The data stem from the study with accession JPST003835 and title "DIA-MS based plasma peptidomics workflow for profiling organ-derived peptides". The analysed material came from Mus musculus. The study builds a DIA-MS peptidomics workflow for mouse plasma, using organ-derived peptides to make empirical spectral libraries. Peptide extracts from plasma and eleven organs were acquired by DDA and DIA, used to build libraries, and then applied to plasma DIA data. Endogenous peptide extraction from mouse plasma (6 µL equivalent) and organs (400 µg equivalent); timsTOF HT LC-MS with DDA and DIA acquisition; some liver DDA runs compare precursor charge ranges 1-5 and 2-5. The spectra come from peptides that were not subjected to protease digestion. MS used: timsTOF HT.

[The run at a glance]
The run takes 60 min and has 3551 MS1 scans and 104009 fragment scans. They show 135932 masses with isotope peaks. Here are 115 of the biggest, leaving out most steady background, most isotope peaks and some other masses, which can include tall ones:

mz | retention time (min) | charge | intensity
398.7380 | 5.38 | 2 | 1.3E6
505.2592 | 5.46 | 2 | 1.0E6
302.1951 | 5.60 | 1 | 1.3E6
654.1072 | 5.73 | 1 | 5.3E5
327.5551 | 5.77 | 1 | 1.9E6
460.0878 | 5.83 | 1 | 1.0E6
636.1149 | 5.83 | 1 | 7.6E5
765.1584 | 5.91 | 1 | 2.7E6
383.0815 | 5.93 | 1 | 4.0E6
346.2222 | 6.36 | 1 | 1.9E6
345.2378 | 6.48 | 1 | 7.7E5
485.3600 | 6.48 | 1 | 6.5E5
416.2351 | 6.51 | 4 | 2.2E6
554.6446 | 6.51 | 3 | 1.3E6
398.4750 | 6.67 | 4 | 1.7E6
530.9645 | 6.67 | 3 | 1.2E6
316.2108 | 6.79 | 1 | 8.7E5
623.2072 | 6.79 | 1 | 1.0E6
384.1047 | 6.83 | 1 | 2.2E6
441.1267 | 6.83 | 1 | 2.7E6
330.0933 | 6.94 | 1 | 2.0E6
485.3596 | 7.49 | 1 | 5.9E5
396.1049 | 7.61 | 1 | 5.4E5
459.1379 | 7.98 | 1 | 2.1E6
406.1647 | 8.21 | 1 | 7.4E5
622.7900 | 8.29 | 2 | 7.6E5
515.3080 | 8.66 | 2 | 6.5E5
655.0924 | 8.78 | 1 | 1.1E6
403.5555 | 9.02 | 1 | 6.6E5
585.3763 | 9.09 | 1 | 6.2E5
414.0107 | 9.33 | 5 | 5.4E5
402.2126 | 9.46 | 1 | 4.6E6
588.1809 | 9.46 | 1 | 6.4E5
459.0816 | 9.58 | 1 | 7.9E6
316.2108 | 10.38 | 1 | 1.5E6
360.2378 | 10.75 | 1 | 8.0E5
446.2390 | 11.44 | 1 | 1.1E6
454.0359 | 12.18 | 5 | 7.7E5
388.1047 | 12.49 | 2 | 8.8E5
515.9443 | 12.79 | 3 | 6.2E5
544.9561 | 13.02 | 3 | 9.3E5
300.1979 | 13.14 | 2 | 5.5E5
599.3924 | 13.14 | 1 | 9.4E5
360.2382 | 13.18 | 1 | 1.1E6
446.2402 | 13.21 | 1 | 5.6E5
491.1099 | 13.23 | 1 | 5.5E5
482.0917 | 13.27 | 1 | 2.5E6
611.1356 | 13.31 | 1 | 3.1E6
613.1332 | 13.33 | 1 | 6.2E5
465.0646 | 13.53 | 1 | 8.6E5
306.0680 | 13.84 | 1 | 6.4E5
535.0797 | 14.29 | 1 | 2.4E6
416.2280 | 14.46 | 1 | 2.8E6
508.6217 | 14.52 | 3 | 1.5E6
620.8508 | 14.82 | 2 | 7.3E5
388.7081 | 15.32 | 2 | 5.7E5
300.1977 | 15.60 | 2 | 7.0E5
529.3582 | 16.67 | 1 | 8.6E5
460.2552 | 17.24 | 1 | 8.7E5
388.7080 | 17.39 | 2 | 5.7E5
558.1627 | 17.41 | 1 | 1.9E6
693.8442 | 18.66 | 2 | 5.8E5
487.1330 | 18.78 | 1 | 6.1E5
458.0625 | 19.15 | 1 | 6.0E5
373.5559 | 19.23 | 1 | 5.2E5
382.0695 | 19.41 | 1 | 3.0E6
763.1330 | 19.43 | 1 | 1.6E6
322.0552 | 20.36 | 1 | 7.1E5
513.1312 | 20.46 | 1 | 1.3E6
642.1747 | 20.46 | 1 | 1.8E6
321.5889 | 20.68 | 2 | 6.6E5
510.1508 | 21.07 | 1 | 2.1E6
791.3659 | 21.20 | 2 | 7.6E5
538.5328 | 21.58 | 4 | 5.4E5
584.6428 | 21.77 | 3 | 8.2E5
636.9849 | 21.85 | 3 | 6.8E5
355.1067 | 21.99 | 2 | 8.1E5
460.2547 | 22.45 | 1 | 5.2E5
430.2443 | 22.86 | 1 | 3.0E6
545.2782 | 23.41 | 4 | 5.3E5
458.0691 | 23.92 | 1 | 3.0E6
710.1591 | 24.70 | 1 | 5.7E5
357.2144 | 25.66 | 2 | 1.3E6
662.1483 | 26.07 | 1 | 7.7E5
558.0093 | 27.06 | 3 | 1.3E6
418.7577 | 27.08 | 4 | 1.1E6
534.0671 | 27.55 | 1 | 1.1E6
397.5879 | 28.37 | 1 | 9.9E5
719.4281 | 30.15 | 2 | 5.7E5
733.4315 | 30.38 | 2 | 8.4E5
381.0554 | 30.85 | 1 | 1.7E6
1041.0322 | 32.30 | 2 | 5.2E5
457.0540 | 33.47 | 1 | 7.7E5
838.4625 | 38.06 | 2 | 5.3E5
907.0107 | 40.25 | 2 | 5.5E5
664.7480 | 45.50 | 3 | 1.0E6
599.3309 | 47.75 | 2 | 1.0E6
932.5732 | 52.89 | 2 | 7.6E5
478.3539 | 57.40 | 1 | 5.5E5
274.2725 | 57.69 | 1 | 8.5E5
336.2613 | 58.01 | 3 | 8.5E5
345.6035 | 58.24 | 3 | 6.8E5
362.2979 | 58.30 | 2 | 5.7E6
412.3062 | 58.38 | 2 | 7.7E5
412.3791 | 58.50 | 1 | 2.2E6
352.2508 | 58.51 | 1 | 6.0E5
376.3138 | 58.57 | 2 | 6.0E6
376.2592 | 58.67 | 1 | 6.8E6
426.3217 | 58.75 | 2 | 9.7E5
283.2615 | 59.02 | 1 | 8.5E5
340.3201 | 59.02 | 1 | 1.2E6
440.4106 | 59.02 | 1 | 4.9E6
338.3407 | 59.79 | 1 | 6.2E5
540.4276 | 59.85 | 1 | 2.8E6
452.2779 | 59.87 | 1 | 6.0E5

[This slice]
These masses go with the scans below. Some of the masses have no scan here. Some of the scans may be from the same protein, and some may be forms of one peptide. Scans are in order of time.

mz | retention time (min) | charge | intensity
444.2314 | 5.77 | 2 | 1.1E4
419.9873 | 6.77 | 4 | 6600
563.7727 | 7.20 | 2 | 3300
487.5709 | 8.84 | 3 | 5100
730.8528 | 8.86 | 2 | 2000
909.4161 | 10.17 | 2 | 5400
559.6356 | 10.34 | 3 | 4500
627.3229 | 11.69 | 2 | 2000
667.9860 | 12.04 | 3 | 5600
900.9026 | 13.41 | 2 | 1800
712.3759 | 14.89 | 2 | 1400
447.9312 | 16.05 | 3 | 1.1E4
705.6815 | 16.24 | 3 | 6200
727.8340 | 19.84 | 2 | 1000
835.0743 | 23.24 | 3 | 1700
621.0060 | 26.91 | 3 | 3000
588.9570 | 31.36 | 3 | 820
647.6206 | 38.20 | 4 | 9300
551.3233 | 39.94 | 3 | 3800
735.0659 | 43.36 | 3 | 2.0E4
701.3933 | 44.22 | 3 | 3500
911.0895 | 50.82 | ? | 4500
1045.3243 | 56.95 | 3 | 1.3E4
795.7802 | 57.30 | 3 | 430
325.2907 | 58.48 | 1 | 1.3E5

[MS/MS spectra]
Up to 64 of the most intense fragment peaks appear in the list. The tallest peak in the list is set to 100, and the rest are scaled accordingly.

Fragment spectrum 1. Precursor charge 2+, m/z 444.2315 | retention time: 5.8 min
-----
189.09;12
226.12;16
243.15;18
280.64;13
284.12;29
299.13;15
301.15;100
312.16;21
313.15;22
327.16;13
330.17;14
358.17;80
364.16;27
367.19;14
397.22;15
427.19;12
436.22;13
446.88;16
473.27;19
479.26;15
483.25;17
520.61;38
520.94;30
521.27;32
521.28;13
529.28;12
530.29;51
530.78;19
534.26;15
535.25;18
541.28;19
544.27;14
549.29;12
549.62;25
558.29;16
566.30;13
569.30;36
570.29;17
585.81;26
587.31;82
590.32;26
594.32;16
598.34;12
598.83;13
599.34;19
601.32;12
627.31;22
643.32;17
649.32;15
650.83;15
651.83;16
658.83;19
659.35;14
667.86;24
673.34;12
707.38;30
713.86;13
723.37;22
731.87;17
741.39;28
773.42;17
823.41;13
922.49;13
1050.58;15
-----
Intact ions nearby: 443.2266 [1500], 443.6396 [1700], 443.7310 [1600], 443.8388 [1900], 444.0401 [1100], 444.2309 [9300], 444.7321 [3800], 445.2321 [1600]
Plausible peptides:
  NKSLSGPGQ (very high, 99%)
Source protein: Actin-related protein 2/3 complex subunit 3 (Arpc3, Q9JM76)
Annotated peaks:
y_3 301.15
b_6 587.31
y_4 358.17
b_5 530.29
b_6-H2O 569.30
y_3-NH3 284.12
b_8 741.39
y_7-H2O 627.31
b_8-H2O 723.37
b_3-NH3 313.15
b_3-H2O 312.16
b_2 243.15
b_6-NH3 570.29
y_8 773.42
b_2-NH3 226.12
y_6 558.29
b_3 330.17
y_5-H2O 427.19

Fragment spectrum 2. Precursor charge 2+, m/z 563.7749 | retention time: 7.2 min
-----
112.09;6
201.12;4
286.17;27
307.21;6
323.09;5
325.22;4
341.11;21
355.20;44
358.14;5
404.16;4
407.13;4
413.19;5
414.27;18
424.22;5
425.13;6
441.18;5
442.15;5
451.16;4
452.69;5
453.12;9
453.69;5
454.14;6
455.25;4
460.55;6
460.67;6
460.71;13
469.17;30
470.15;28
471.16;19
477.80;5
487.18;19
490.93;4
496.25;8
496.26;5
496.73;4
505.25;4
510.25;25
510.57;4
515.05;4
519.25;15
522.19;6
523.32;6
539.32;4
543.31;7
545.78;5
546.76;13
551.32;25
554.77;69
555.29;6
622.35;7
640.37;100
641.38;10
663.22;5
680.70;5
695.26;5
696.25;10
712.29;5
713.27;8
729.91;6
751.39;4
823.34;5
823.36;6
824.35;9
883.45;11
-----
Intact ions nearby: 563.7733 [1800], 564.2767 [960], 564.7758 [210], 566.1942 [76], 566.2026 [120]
Plausible peptides:
  QDNEPEKPVA (very high, 99%)
Source protein: Excitatory amino acid transporter 1 (Slc1a3, P56564)
Annotated peaks:
y_6 640.37
precursor-H2O++ 554.77
int(PEK) 355.20
b_4-H2O 469.17
b_4-NH3 470.15
y_3 286.17
b_9-H2O++ 510.25
b_3-NH3 341.11
b_4 487.18
y_4 414.27
b_9++ 519.25
b_8-H2O++ 460.71
y_8 883.45
b_6-NH3 696.25
b_6 713.27
y_5 543.31
y_6-H2O 622.35
b_7-H2O 823.36
b_3 358.14
b_6-H2O 695.26
y_7-H2O 751.39

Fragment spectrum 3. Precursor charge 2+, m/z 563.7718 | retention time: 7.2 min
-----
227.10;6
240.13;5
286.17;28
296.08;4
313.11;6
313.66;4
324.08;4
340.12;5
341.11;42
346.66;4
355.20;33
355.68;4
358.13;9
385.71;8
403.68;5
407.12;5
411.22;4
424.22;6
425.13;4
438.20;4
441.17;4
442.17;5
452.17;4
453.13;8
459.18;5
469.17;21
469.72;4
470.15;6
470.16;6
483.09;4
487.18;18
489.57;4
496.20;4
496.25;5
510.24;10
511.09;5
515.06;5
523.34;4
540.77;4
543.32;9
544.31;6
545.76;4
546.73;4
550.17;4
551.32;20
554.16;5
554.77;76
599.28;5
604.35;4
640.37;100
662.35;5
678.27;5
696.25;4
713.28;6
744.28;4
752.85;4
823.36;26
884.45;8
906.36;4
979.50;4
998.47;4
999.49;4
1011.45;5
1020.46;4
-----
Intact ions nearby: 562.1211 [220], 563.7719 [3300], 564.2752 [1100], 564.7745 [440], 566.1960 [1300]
Same precursor as scan 2 and at about the same time. Recurring here: scan 2's b_3, b_4, b_6, y_3, y_5 and y_6.
Plausible peptides:
  QDNEPEKPVA (very high, 99%)
Source protein: Excitatory amino acid transporter 1 (Slc1a3, P56564)
Annotated peaks:
y_6 640.37
precursor-H2O++ 554.77
b_3-NH3 341.11
int(PEK) 355.20
y_3 286.17
b_7-H2O 823.36
b_4-H2O 469.17
int(PEKPV) 551.32
b_4 487.18
b_9-H2O++ 510.24
b_3 358.13
y_5 543.32
b_4-NH3 470.15
b_6 713.28
a_4 459.18
b_3-H2O 340.12
y_9 998.47
b_6-NH3 696.25
b_9-NH3 1020.46
b_8++ 469.72

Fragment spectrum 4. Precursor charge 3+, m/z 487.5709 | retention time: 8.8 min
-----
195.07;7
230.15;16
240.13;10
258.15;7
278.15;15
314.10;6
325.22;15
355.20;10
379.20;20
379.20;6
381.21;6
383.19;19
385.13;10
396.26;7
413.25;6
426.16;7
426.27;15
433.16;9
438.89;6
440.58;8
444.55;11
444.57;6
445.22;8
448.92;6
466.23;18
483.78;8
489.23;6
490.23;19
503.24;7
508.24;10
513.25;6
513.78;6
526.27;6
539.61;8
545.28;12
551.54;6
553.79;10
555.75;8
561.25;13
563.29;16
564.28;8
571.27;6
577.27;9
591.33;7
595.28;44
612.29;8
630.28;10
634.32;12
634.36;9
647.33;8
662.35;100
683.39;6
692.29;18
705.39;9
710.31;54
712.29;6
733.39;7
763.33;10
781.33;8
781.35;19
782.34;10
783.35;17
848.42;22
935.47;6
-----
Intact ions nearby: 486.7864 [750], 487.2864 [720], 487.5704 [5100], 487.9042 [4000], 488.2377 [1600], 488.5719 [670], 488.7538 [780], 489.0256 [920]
Plausible peptides:
  EPEKPVADSETKM (very high, 99%)
Source protein: Excitatory amino acid transporter 1 (Slc1a3, P56564)
Annotated peaks:
b_6-H2O 662.35
y_6 710.31
y_5 595.28
b_8-H2O 848.42
y_7 781.35
int(PVAD) 383.19
y_4-H2O 490.23
b_4-H2O 466.23
y_6-H2O 692.29
b_5-H2O 563.29
int(KPV) 325.22
y_2 278.15
y_7-H2O 763.33
int(PEK) 355.20
y_4 508.24
int(DSET) 433.16
y_5-H2O 577.27
b_12-H2O++ 647.33
b_7-H2O 733.39
int(EK) 258.15
y_3 379.20
y_9++ 489.23

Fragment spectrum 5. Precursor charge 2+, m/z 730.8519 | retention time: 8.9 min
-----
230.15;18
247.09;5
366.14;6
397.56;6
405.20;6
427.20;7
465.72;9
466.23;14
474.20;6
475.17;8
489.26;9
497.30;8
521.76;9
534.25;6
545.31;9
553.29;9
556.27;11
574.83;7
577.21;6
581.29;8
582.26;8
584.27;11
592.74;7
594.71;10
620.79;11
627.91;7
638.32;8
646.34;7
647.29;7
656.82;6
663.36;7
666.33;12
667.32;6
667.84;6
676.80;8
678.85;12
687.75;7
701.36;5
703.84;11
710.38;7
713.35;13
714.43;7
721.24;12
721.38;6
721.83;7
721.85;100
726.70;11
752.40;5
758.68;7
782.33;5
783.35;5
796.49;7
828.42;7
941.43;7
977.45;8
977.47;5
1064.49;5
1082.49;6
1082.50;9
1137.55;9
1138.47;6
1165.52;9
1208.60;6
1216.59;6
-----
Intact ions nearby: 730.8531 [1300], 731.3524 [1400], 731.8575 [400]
Plausible peptides:
  EPEKPVADSETKM (high, 90%)
Source protein: Excitatory amino acid transporter 1 (Slc1a3, P56564)
Annotated peaks:
precursor-H2O++ 721.85
b_4-H2O 466.23
y_12++ 666.33
b_10 1082.50
y_10++ 553.29
b_5 581.29
y_11-H2O 1216.59
y_9 977.47
b_10-H2O 1064.49

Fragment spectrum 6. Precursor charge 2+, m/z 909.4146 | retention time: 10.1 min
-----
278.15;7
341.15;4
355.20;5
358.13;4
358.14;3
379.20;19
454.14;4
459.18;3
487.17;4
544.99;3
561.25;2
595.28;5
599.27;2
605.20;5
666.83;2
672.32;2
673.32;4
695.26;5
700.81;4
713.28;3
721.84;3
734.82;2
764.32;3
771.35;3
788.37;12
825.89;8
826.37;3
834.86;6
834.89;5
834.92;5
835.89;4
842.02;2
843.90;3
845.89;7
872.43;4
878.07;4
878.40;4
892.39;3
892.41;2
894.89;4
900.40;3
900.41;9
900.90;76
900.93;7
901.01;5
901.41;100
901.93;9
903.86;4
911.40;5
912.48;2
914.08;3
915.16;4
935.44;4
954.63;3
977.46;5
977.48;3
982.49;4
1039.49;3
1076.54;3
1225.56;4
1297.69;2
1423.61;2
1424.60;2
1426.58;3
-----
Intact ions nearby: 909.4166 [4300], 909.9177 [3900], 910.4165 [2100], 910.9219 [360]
Compared with scan 4, this peptide measures about 357.12 Da heavier. Recurring here: that scan's y_2, y_3 and y_5.
Plausible peptides:
  QDNEPEKPVADSETKM (very high, 99%)
Source protein: Excitatory amino acid transporter 1 (Slc1a3, P56564)
Annotated peaks:
precursor-NH3++ iso1 901.41
precursor-NH3++ 900.90
y_3 379.20
precursor-H2O++ 900.41
b_15-H2O++ 825.89
y_2 278.15
y_9 977.46
b_6-H2O 695.26
b_15++ 834.89
int(PEK) 355.20
y_5 595.28
b_4 487.17
b_3 358.13
int(NEP) 341.15
b_15-NH3++ 826.37
y_7-NH3 764.32
a_4 459.18
b_6 713.28
y_13-H2O++ 721.84

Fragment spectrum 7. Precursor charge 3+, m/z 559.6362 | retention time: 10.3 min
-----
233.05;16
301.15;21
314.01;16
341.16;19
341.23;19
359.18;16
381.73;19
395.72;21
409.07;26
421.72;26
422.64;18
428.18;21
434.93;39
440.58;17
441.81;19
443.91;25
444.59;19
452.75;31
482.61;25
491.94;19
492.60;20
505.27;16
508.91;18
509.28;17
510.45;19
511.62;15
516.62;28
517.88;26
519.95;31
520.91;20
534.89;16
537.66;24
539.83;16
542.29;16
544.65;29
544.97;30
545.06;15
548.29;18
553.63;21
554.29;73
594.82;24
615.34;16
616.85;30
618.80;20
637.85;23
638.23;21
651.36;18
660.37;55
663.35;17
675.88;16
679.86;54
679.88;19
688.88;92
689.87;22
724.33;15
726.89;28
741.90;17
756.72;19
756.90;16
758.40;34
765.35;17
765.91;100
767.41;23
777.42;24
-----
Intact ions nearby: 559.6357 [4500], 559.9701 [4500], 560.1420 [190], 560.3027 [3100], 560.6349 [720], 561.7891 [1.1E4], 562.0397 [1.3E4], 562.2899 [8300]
Plausible peptides:
  VKRQFMNKSLSGPGQ (high, 90%)
Source protein: Actin-related protein 2/3 complex subunit 3 (Arpc3, Q9JM76)
Annotated peaks:
b_14++ 765.91
b_12++ 688.88
b_11++ 660.37
b_7++ 452.75
b_10++ 616.85
y_3 301.15
precursor-H2O+++ 553.63
y_5-NH3 428.18
b_6++ 395.72
b_12-H2O++ 679.88
b_11-H2O++ 651.36
b_14-H2O++ 756.90

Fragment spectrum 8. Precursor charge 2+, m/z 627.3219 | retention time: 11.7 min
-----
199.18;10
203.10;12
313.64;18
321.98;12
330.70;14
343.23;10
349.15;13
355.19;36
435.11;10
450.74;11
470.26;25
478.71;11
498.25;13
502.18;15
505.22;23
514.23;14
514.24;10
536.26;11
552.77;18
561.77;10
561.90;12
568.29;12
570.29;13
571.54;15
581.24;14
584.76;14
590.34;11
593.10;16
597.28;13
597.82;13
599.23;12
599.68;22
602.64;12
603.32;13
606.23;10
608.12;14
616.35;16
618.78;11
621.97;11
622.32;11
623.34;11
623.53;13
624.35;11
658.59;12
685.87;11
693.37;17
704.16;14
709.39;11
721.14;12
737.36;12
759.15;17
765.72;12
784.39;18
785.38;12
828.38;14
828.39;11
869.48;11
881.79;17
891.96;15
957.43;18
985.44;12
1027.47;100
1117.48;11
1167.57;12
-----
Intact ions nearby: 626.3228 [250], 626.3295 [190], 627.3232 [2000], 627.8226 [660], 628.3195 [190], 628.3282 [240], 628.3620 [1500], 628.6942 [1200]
Plausible peptides:
  LIAQDNEPEKP (high, 90%)
Source protein: Excitatory amino acid transporter 1 (Slc1a3, P56564)
Annotated peaks:
y_9 1027.47
y_3-H2O 355.19
y_4 470.26
b_7 784.39
y_7 828.38
a_2 199.18
y_10-H2O++ 561.77
y_9++ 514.24

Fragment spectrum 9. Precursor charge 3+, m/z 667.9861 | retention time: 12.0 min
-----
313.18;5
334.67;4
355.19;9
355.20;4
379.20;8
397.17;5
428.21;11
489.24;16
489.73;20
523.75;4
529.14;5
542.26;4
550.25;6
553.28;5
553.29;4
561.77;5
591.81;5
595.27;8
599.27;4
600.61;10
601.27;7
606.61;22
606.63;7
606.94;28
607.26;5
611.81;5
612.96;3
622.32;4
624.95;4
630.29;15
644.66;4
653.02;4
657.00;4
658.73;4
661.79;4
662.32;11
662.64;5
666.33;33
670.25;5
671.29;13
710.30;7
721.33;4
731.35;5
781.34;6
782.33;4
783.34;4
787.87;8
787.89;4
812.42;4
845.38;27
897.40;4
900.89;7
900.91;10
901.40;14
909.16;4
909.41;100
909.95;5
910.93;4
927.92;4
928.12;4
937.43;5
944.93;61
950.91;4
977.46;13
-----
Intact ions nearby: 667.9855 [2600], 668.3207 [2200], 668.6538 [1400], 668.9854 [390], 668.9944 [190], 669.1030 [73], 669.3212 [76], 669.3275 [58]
Relative to scan 6, the neutral mass is about 184.12 Da heavier. Shared peaks include that scan's y_3, y_5 and y_9. Shifted by that mass: that scan's b_3 to 542.26 (b_5 here), b_4 to 671.29 (b_6 here), b_6 to 897.40 (b_8 here).
Plausible peptides:
  IAQDNEPEKPVADSETKM (very high, 99%)
Source protein: Excitatory amino acid transporter 1 (Slc1a3, P56564)
Annotated peaks:
y_16++ 909.41
y_17++ 944.93
y_12++ 666.33
y_16+++ iso1 606.94
y_15++ 845.38
y_16+++ 606.61
y_9++ 489.24
y_17+++ 630.29
y_16-NH3++ iso1 901.40
b_6 671.29
y_9 977.46
precursor-NH3+++ 662.32
b_4 428.21
y_16-NH3++ 900.91
int(PEK) 355.19
y_14++ 787.87
y_5 595.27
y_3 379.20
y_6 710.30
y_7 781.34
b_10++ 561.77
b_3 313.18
y_10++ 553.28
b_5 542.26
b_8 897.40

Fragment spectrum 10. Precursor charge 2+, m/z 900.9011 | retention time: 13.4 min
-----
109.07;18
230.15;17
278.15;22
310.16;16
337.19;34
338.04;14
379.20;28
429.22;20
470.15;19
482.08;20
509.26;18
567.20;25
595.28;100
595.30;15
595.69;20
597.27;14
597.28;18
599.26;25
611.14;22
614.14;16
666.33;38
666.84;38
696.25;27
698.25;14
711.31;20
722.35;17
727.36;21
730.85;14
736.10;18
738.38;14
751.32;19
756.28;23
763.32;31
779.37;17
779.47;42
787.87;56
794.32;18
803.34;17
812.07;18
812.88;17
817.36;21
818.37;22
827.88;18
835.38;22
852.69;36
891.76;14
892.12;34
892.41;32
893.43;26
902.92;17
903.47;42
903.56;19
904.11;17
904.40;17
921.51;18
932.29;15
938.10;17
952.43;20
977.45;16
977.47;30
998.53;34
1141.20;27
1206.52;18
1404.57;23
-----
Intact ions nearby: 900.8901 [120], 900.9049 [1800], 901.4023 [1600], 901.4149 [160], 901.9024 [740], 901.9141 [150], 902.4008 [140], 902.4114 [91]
Relative to scan 6, the neutral mass is about 17.03 Da lighter. Shared peaks include scan 6's y_2, y_3, y_5 and y_9. Shifted by that mass: that scan's b_4 to 470.15, b_6 to 696.25.
Plausible peptides:
  (pyro)-QDNEPEKPVADSETKM (very high, 99%)
Source protein: Excitatory amino acid transporter 1 (Slc1a3, P56564)
Annotated peaks:
y_5 595.28
y_14++ 787.87
y_12++ 666.33
y_7-H2O 763.32
y_3 379.20
b_6 696.25
b_5 567.20
int(PVADSE) 599.26
b_13-H2O 1404.57
y_2 278.15
b_15-H2O++ 817.36
b_4 470.15
b_11 1206.52
y_14-NH3++ 779.37
y_9 977.45
y_13++ 730.85

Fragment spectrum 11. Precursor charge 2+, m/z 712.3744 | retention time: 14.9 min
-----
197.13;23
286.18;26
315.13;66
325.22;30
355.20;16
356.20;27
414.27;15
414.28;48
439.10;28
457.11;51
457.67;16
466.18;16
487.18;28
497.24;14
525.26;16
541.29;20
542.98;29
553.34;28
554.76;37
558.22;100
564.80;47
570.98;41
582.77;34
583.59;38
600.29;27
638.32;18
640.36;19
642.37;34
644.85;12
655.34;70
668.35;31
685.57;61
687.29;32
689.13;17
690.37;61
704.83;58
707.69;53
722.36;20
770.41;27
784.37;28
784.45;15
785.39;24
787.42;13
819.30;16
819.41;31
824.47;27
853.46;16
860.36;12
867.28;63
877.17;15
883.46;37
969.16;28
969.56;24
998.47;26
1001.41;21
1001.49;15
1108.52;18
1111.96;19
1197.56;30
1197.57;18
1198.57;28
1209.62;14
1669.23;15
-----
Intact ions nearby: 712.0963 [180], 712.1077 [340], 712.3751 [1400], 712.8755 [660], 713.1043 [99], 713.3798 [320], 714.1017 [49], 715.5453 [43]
Relative to scan 8, the neutral mass is about 170.11 Da heavier. Shifted by that mass: that scan's y_4 to 640.36 (y_6 here), y_7 to 998.47 (y_9 here), y_9 to 1197.57 (y_11 here).
Plausible peptides:
  LIAQDNEPEKPVA (very high, 99%)
Source protein: Excitatory amino acid transporter 1 (Slc1a3, P56564)
Annotated peaks:
b_6 655.34
y_10-H2O++ 554.76
y_8 883.46
b_7 784.37
y_3 286.18
y_9 998.47
b_5 541.29
y_6 640.36
b_6-NH3 638.32
y_11 1197.57
y_10-H2O 1108.52
y_4 414.27

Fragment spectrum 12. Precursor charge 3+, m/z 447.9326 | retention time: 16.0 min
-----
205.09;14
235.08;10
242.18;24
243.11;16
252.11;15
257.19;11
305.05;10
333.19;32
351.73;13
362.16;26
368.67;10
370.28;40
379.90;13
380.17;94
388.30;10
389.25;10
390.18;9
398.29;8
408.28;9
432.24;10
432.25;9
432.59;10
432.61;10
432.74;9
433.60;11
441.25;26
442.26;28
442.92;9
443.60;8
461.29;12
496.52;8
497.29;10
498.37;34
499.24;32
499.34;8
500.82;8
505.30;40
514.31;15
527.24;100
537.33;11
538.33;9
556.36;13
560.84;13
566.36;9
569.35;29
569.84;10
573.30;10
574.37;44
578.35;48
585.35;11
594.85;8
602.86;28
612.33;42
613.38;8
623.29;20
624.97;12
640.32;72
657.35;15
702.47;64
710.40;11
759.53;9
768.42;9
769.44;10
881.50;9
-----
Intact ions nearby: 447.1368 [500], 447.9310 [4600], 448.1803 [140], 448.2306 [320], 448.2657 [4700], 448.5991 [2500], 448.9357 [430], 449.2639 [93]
Plausible peptides:
  HNQFLKLKKW (very high, 99%)
Source protein: MAP kinase-activating death domain protein (Madd, Q80U28)
Annotated peaks:
b_4 527.24
b_3 380.17
b_5 640.32
y_5 702.47
y_4 574.37
a_5 612.33
int(KLK) 370.28
b_8++ 505.30
int(KLKK) 498.37
y_2 333.19
a_4 499.24
b_9++ 569.35
precursor-NH3+++ 442.26
y_9++ 602.86
b_7++ 441.25
b_3-H2O 362.16
b_5-NH3 623.29
b_2 252.11
y_1 205.09
y_5++ 351.73
y_4-H2O 556.36
y_3 461.29
y_8-NH3++ 537.33
int(KK) 257.19
b_2-NH3 235.08
int(FLK) 389.25
b_7-NH3++ 432.74
int(NQF) 390.18
y_6++ 408.28
b_7-H2O++ 432.25
b_6 768.42
b_7 881.50

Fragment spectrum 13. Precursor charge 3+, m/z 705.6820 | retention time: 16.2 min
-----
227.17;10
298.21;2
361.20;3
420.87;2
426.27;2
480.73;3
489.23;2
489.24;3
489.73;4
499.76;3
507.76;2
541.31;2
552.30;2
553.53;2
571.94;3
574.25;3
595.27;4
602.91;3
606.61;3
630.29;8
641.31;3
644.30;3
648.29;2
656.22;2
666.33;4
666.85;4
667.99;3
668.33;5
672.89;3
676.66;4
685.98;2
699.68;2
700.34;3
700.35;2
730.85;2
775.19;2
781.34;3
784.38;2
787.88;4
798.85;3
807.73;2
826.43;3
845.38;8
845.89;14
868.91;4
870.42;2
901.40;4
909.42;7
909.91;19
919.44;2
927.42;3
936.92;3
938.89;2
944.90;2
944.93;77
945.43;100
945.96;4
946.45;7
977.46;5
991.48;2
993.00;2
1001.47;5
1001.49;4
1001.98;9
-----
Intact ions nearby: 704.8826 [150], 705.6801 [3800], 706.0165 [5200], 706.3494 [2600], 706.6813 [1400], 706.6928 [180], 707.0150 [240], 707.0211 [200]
Compared with scan 9, this peptide measures about 113.09 Da heavier. The peaks in common include that scan's y_9++, y_12++, y_14++, y_15++, y_16++, y_16+++, y_17++ and y_17+++. Moved by the same mass: scan 9's b_3 to 426.27 (b_4 here), b_4 to 541.31 (b_5 here), b_6 to 784.38 (b_7 here).
Plausible peptides:
  LIAQDNEPEKPVADSETKM (very high, 99%)
Source protein: Excitatory amino acid transporter 1 (Slc1a3, P56564)
Annotated peaks:
y_17++ iso1 945.43
y_17++ 944.93
y_15++ iso1 845.89
b_2 227.17
y_17+++ 630.29
y_15++ 845.38
y_16++ 909.42
y_9 977.46
y_18++ 1001.47
b_16++ 868.91
y_14++ 787.88
y_12++ 666.33
y_5 595.27
y_16+++ 606.61
y_9-NH3++ 480.73
y_7 781.34
y_3-H2O 361.20
b_17++ 919.44
b_3 298.21
b_4 426.27
b_7 784.38
b_5 541.31
y_13++ 730.85
y_9++ 489.23
precursor-H2O+++ 699.68

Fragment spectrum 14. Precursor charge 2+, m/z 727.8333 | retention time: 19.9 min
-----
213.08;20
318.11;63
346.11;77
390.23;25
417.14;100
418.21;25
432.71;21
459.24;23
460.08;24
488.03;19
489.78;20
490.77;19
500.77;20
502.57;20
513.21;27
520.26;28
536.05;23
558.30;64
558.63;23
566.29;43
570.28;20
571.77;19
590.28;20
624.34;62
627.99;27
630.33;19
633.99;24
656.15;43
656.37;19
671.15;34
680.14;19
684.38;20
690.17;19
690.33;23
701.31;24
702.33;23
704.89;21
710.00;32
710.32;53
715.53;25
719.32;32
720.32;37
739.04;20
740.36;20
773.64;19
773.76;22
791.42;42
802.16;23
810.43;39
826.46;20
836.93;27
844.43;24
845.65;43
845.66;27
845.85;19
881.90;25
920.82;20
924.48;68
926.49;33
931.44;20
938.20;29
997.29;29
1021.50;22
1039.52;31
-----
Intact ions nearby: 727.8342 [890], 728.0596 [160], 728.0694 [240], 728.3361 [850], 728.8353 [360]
Plausible peptides:
  (ac)-GDMANNSVAYSGVK (high, 90%)
Source protein: Plasma membrane calcium-transporting ATPase 1 (Atp2b1, G5E829)
Annotated peaks:
b_4 417.14
b_3 346.11
y_9 924.48
a_3 318.11
y_6 624.34
y_8 810.43
precursor-NH3++ 719.32
y_4 390.23
y_10-NH3 1021.50

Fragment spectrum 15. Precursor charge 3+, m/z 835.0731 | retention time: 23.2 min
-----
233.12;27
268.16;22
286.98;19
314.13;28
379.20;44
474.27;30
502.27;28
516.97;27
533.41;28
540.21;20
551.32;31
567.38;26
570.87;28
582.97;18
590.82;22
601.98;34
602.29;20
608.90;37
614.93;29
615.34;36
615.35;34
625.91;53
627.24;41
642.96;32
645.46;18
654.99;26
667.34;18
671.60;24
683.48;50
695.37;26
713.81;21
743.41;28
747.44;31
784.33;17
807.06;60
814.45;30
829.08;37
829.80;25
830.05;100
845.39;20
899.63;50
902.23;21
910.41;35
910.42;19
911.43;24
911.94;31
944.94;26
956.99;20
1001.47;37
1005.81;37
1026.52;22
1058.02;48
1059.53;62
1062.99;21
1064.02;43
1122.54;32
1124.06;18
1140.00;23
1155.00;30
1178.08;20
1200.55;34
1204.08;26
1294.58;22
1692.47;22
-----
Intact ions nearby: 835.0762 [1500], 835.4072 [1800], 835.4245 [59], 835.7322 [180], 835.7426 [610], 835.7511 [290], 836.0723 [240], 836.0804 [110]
Compared with scan 13, the neutral mass is about 388.17 Da heavier. Shared peaks include that scan's y_15++, y_17++ and y_18++. Moved by the same mass, divided by the ion's charge: that scan's b_2 to 615.35 (b_5 here), b_4 to 814.45 (b_7 here), b_16++ to 1062.99 (b_19++ here).
Plausible peptides:
  PYQLIAQDNEPEKPVADSETKM (low, 60%)
  none of these (low, 40%)
Source protein: Excitatory amino acid transporter 1 (Slc1a3, P56564), if the peptide is right
Annotated peaks:
y_19++ 1058.02
y_3 379.20
y_18++ 1001.47
precursor-H2O+++ 829.08
b_5 615.35
b_7 814.45
b_4 502.27
y_17++ 944.94
b_19++ 1062.99
y_15++ 845.39

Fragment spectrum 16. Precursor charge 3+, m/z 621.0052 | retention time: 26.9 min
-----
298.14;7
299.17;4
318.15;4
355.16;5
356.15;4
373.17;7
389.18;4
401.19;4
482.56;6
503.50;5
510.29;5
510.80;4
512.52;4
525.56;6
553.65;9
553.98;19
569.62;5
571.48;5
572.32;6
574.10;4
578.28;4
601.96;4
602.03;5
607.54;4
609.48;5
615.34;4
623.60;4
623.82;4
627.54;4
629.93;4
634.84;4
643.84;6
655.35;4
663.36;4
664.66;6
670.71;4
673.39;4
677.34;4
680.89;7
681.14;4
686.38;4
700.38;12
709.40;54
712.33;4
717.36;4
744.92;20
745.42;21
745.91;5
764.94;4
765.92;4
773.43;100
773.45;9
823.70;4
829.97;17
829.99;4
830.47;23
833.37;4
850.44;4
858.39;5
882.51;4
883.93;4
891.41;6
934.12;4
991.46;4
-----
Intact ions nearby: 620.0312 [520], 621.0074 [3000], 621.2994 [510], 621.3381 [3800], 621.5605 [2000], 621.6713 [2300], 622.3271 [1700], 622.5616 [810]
Plausible peptides:
  DSLGAGIVEHLSRHELK (high, 90%)
Source protein: Excitatory amino acid transporter 1 (Slc1a3, P56564)
Annotated peaks:
y_14++ 773.43
y_12++ 709.40
y_15++ iso1 830.47
y_13++ iso1 745.42
y_13++ 744.92
y_15++ 829.97
y_15+++ 553.65
y_11++ 680.89
b_3-H2O 298.14
b_4 373.17
b_4-H2O 355.16
y_8++ 510.29
y_10-H2O++ 615.34
y_7 882.51

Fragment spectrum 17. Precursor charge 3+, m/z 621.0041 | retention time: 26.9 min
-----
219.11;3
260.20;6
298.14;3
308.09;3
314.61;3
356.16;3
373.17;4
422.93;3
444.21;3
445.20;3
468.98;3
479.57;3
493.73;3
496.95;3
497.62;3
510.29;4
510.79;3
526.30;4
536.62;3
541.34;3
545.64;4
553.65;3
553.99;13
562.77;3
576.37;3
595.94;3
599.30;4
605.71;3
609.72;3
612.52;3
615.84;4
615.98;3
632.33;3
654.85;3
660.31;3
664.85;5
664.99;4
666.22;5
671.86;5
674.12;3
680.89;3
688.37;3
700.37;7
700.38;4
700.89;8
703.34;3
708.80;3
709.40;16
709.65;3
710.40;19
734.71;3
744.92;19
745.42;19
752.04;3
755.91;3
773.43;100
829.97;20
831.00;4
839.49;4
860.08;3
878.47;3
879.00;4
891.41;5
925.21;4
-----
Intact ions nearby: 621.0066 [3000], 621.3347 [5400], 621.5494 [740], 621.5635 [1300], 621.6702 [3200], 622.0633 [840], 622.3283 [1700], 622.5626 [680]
Same precursor as scan 16 and at about the same time. Shared peaks include that scan's b_4, y_8++, y_11++, y_12++, y_13++, y_14++, y_15++ and y_15+++.
Plausible peptides:
  DSLGAGIVEHLSRHELK (very high, 99%)
Source protein: Excitatory amino acid transporter 1 (Slc1a3, P56564)
Annotated peaks:
y_14++ 773.43
y_15++ 829.97
y_13++ iso1 745.42
y_13++ 744.92
y_12++ 709.40
y_12-NH3++ 700.89
y_2 260.20
y_8++ 510.29
y_4 526.30
b_4 373.17
y_10-NH3++ 615.84
y_15+++ 553.65
y_11++ 680.89
b_3-H2O 298.14
b_5 444.21

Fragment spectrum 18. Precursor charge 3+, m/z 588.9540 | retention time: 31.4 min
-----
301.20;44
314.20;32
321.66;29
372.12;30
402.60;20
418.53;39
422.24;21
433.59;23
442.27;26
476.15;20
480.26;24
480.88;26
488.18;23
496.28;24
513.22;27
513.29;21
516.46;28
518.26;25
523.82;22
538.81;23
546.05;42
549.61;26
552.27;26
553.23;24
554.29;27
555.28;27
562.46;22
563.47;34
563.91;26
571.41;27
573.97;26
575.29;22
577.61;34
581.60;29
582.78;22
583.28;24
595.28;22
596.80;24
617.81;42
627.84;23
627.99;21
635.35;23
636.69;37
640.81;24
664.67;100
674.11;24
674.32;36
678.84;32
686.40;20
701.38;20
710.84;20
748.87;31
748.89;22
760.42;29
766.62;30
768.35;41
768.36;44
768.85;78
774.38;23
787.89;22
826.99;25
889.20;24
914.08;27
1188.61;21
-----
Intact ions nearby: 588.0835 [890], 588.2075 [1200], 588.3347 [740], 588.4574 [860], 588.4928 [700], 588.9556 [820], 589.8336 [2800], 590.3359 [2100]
Plausible peptides:
  TKQRIDEFESMMHL (low, 60%)
  none of these (low, 40%)
Source protein: Ermin (Ermn, Q5EBJ4), if the peptide is right
Annotated peaks:
b_10++ 617.81
y_12++ 768.35
b_11-H2O++ 674.32
b_5++ 314.20
precursor-NH3+++ 583.28

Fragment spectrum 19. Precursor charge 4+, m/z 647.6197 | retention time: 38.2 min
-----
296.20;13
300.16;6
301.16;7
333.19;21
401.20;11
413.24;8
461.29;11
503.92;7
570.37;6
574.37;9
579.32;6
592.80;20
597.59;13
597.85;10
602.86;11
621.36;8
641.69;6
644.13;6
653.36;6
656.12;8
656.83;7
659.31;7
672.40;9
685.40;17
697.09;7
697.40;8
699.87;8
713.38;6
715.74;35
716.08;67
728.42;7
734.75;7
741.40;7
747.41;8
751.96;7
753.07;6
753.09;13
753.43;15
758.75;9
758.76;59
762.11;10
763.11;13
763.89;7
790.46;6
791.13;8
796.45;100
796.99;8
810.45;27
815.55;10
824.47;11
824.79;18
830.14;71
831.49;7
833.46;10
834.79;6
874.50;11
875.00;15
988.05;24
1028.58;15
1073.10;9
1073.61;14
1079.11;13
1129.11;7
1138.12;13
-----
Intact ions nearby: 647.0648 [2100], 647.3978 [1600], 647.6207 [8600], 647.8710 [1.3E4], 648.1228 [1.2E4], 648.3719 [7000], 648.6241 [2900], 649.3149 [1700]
Relative to scan 12, the neutral mass is about 1245.67 Da heavier. Recurring here: scan 12's y_2, y_3, y_4 and y_9++.
Plausible peptides:
  VTLEGINLKFMHNQFLKLKKW (very high, 99%)
Source protein: MAP kinase-activating death domain protein (Madd, Q80U28)
Annotated peaks:
y_19+++ 796.45
y_20+++ 830.14
y_17+++ iso1 716.08
y_18+++ 758.76
y_17+++ 715.74
y_12++ 810.45
y_15++ 988.05
y_2 333.19
y_13++ iso1 875.00
y_17++ iso1 1073.61
y_19++++ 597.59
b_3-H2O 296.20
int(TLEG) 401.20
y_13++ 874.50
y_9++ 602.86
y_3 461.29
y_6 815.55
y_17++ 1073.10
y_4 574.37
int(LEGI) 413.24
y_18-NH3++ 1129.11
int(LEG) 300.16

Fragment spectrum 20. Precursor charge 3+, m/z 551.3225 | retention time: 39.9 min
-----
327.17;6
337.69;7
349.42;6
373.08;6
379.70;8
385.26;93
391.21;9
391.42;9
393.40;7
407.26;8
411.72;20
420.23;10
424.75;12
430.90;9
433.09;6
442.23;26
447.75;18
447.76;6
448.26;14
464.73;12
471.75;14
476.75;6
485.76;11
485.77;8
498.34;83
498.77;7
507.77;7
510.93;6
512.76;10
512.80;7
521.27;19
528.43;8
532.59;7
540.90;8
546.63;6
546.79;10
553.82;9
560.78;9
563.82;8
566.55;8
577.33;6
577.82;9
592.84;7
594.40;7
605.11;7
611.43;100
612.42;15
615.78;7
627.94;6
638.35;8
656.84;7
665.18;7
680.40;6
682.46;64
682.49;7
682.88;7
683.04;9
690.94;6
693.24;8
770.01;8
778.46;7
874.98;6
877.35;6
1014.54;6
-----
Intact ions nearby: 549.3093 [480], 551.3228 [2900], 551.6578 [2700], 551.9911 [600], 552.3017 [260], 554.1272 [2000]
Plausible peptides:
  PDTKLIGNMALLPLR (very high, 99%)
Source protein: Actin-related protein 2/3 complex subunit 3 (Arpc3, Q9JM76)
Annotated peaks:
y_5 611.43
y_3 385.26
y_4 498.34
y_6 682.46
b_4 442.23
b_8-NH3++ 411.72
b_10++ 521.27
b_9++ 485.76
b_10-NH3++ 512.76
b_8++ 420.23
b_11++ 577.82
y_7++ 407.26
y_5-NH3 594.40
b_9-H2O++ 476.75

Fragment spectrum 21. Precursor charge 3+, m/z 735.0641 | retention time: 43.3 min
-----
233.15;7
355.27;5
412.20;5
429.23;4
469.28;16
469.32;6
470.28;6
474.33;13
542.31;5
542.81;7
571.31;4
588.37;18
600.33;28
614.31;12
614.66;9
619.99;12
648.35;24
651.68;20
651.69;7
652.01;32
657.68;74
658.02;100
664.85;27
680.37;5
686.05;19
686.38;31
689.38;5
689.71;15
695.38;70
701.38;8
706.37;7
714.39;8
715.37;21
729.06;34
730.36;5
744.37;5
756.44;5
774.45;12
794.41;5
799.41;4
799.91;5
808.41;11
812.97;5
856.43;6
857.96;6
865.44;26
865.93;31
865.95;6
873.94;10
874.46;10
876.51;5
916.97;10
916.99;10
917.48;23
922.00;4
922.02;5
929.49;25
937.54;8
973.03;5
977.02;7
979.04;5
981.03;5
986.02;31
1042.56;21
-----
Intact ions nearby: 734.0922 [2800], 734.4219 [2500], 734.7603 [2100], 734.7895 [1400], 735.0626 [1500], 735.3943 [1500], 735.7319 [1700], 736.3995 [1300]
Plausible peptides:
  (ac)-SLKPRVVDFDETWNKLLT (very high, 99%)
Source protein: Cullin-2 (Cul2, Q9D4H8)
Annotated peaks:
precursor-H2O+++ 729.06
b_16++ 986.02
b_10++ 600.33
b_11++ 664.85
b_14++ 865.44
b_15++ 929.49
b_12++ 715.37
b_17++ 1042.56
y_5 588.37
b_8++ 469.28
y_4 474.33
y_6 774.45
b_13++ 808.41
y_15++ 916.97
b_8 937.54
int(PRVVDF) 714.39
b_16-H2O++ 977.02
b_12-H2O++ 706.37
b_9++ 542.81
y_2 233.15
int(NKLL) 469.32
b_14-H2O++ 856.43
int(RVVD) 470.28
int(WNKL) 542.31
b_13-NH3++ 799.91
y_6-H2O 756.44
y_16++ 981.03
int(KLL) 355.27
int(WNK) 429.23
b_13-H2O++ 799.41

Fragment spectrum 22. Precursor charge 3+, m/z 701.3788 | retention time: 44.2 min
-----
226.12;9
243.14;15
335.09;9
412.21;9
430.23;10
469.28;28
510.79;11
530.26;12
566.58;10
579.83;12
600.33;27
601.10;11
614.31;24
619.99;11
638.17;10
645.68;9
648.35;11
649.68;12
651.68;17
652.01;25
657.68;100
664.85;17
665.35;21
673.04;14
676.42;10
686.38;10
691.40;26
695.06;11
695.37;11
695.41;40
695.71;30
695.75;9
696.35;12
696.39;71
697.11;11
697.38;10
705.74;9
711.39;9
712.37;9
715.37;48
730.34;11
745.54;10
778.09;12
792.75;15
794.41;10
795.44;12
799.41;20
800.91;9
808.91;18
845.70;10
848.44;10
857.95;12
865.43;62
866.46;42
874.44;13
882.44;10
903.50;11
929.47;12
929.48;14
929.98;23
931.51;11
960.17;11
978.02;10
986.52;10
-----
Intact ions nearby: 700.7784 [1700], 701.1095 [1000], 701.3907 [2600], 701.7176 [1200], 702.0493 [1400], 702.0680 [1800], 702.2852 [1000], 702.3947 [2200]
Compared with scan 21, this peptide measures about 101.06 Da lighter. Shared peaks include scan 21's b_8++, b_10++, b_11++, b_12++, b_14++ and b_15++. Shifted by that mass, divided by the ion's charge: that scan's y_15++ to 866.46 (y_14++ here).
Plausible peptides:
  (ac)-SLKPRVVDFDETWNKLL (high, 90%)
Source protein: Cullin-2 (Cul2, Q9D4H8)
Annotated peaks:
b_14++ 865.43
b_12++ 715.37
y_14++ 866.46
precursor-NH3+++ 695.71
b_8++ 469.28
b_10++ 600.33
b_15++ iso1 929.98
b_11++ iso1 665.35
b_13-H2O++ 799.41
b_11++ 664.85
b_15++ 929.48
y_14-NH3++ 857.95
y_7 903.50

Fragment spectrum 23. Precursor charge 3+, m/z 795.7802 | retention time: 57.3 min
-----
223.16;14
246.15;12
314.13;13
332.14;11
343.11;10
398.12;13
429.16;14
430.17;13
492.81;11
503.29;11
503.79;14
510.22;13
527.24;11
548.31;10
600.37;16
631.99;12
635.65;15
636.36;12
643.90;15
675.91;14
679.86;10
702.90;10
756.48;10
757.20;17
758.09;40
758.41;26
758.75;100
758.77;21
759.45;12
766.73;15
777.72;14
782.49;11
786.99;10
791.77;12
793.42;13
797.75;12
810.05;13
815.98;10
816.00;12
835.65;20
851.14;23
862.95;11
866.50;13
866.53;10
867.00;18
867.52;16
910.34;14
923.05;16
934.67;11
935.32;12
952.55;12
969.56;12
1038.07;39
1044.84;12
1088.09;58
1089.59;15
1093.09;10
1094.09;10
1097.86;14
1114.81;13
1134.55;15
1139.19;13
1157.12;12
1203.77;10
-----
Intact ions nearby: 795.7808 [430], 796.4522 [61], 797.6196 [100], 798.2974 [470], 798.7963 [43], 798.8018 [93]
Plausible peptides:
  LPTDDITLIIAVDWFLDRLR (low, 60%)
  none of these (low, 40%)
Source protein: Excitatory amino acid transporter 1 (Slc1a3, P56564), if the peptide is right
Annotated peaks:
y_18++ 1088.09
y_7++ iso1 503.79
y_7++ 503.29

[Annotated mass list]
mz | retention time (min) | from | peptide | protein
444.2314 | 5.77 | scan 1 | NKSLSGPGQ | Arpc3
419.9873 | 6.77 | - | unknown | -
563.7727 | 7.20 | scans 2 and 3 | QDNEPEKPVA | Slc1a3
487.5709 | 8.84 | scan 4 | EPEKPVADSETKM | Slc1a3
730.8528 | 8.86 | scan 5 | EPEKPVADSETKM | Slc1a3
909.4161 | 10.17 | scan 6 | QDNEPEKPVADSETKM | Slc1a3
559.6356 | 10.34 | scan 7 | VKRQFMNKSLSGPGQ | Arpc3
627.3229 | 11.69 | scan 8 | LIAQDNEPEKP | Slc1a3
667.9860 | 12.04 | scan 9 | IAQDNEPEKPVADSETKM | Slc1a3
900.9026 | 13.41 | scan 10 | (pyro)-QDNEPEKPVADSETKM | Slc1a3
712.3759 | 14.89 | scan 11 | LIAQDNEPEKPVA | Slc1a3
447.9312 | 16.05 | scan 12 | HNQFLKLKKW | Madd
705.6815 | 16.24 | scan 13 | LIAQDNEPEKPVADSETKM | Slc1a3
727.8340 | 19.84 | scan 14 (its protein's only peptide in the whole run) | (ac)-GDMANNSVAYSGVK | Atp2b1 (rests on one peptide)
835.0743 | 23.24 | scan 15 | PYQLIAQDNEPEKPVADSETKM (uncertain) | Slc1a3, if the peptide is right
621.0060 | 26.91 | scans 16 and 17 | DSLGAGIVEHLSRHELK | Slc1a3
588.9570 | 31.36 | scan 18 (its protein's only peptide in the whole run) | TKQRIDEFESMMHL (uncertain) | Ermn, if the peptide is right (rests on one peptide)
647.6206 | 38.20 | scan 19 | VTLEGINLKFMHNQFLKLKKW | Madd
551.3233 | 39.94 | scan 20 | PDTKLIGNMALLPLR | Arpc3
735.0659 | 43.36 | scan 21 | (ac)-SLKPRVVDFDETWNKLLT | Cul2
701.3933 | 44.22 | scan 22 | (ac)-SLKPRVVDFDETWNKLL | Cul2
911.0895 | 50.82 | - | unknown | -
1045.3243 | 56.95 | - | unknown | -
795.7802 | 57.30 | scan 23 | LPTDDITLIIAVDWFLDRLR (uncertain) | Slc1a3, if the peptide is right
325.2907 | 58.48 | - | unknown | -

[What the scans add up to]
- Scans 1, 7 and 20: 3 peptides of Actin-related protein 2/3 complex subunit 3 (Arpc3, Q9JM76). These scans cover residues 11-25 and 164-178 of its 178 residues.
- Scans 2, 3, 4, 5, 6, 8, 9, 10, 11, 13, 16 and 17: 8 peptides of Excitatory amino acid transporter 1 (Slc1a3, P56564). These scans cover residues 487-503 and 525-543 of its 543 residues. Scans 15 and 23 may belong here too.
- Scans 12 and 19: 2 peptides of MAP kinase-activating death domain protein (Madd, Q80U28). These scans cover residues 1557-1577 of its 1577 residues.
- Scans 21 and 22: 2 peptides of Cullin-2 (Cul2, Q9D4H8). These scans cover residues 2-19 of its 745 residues.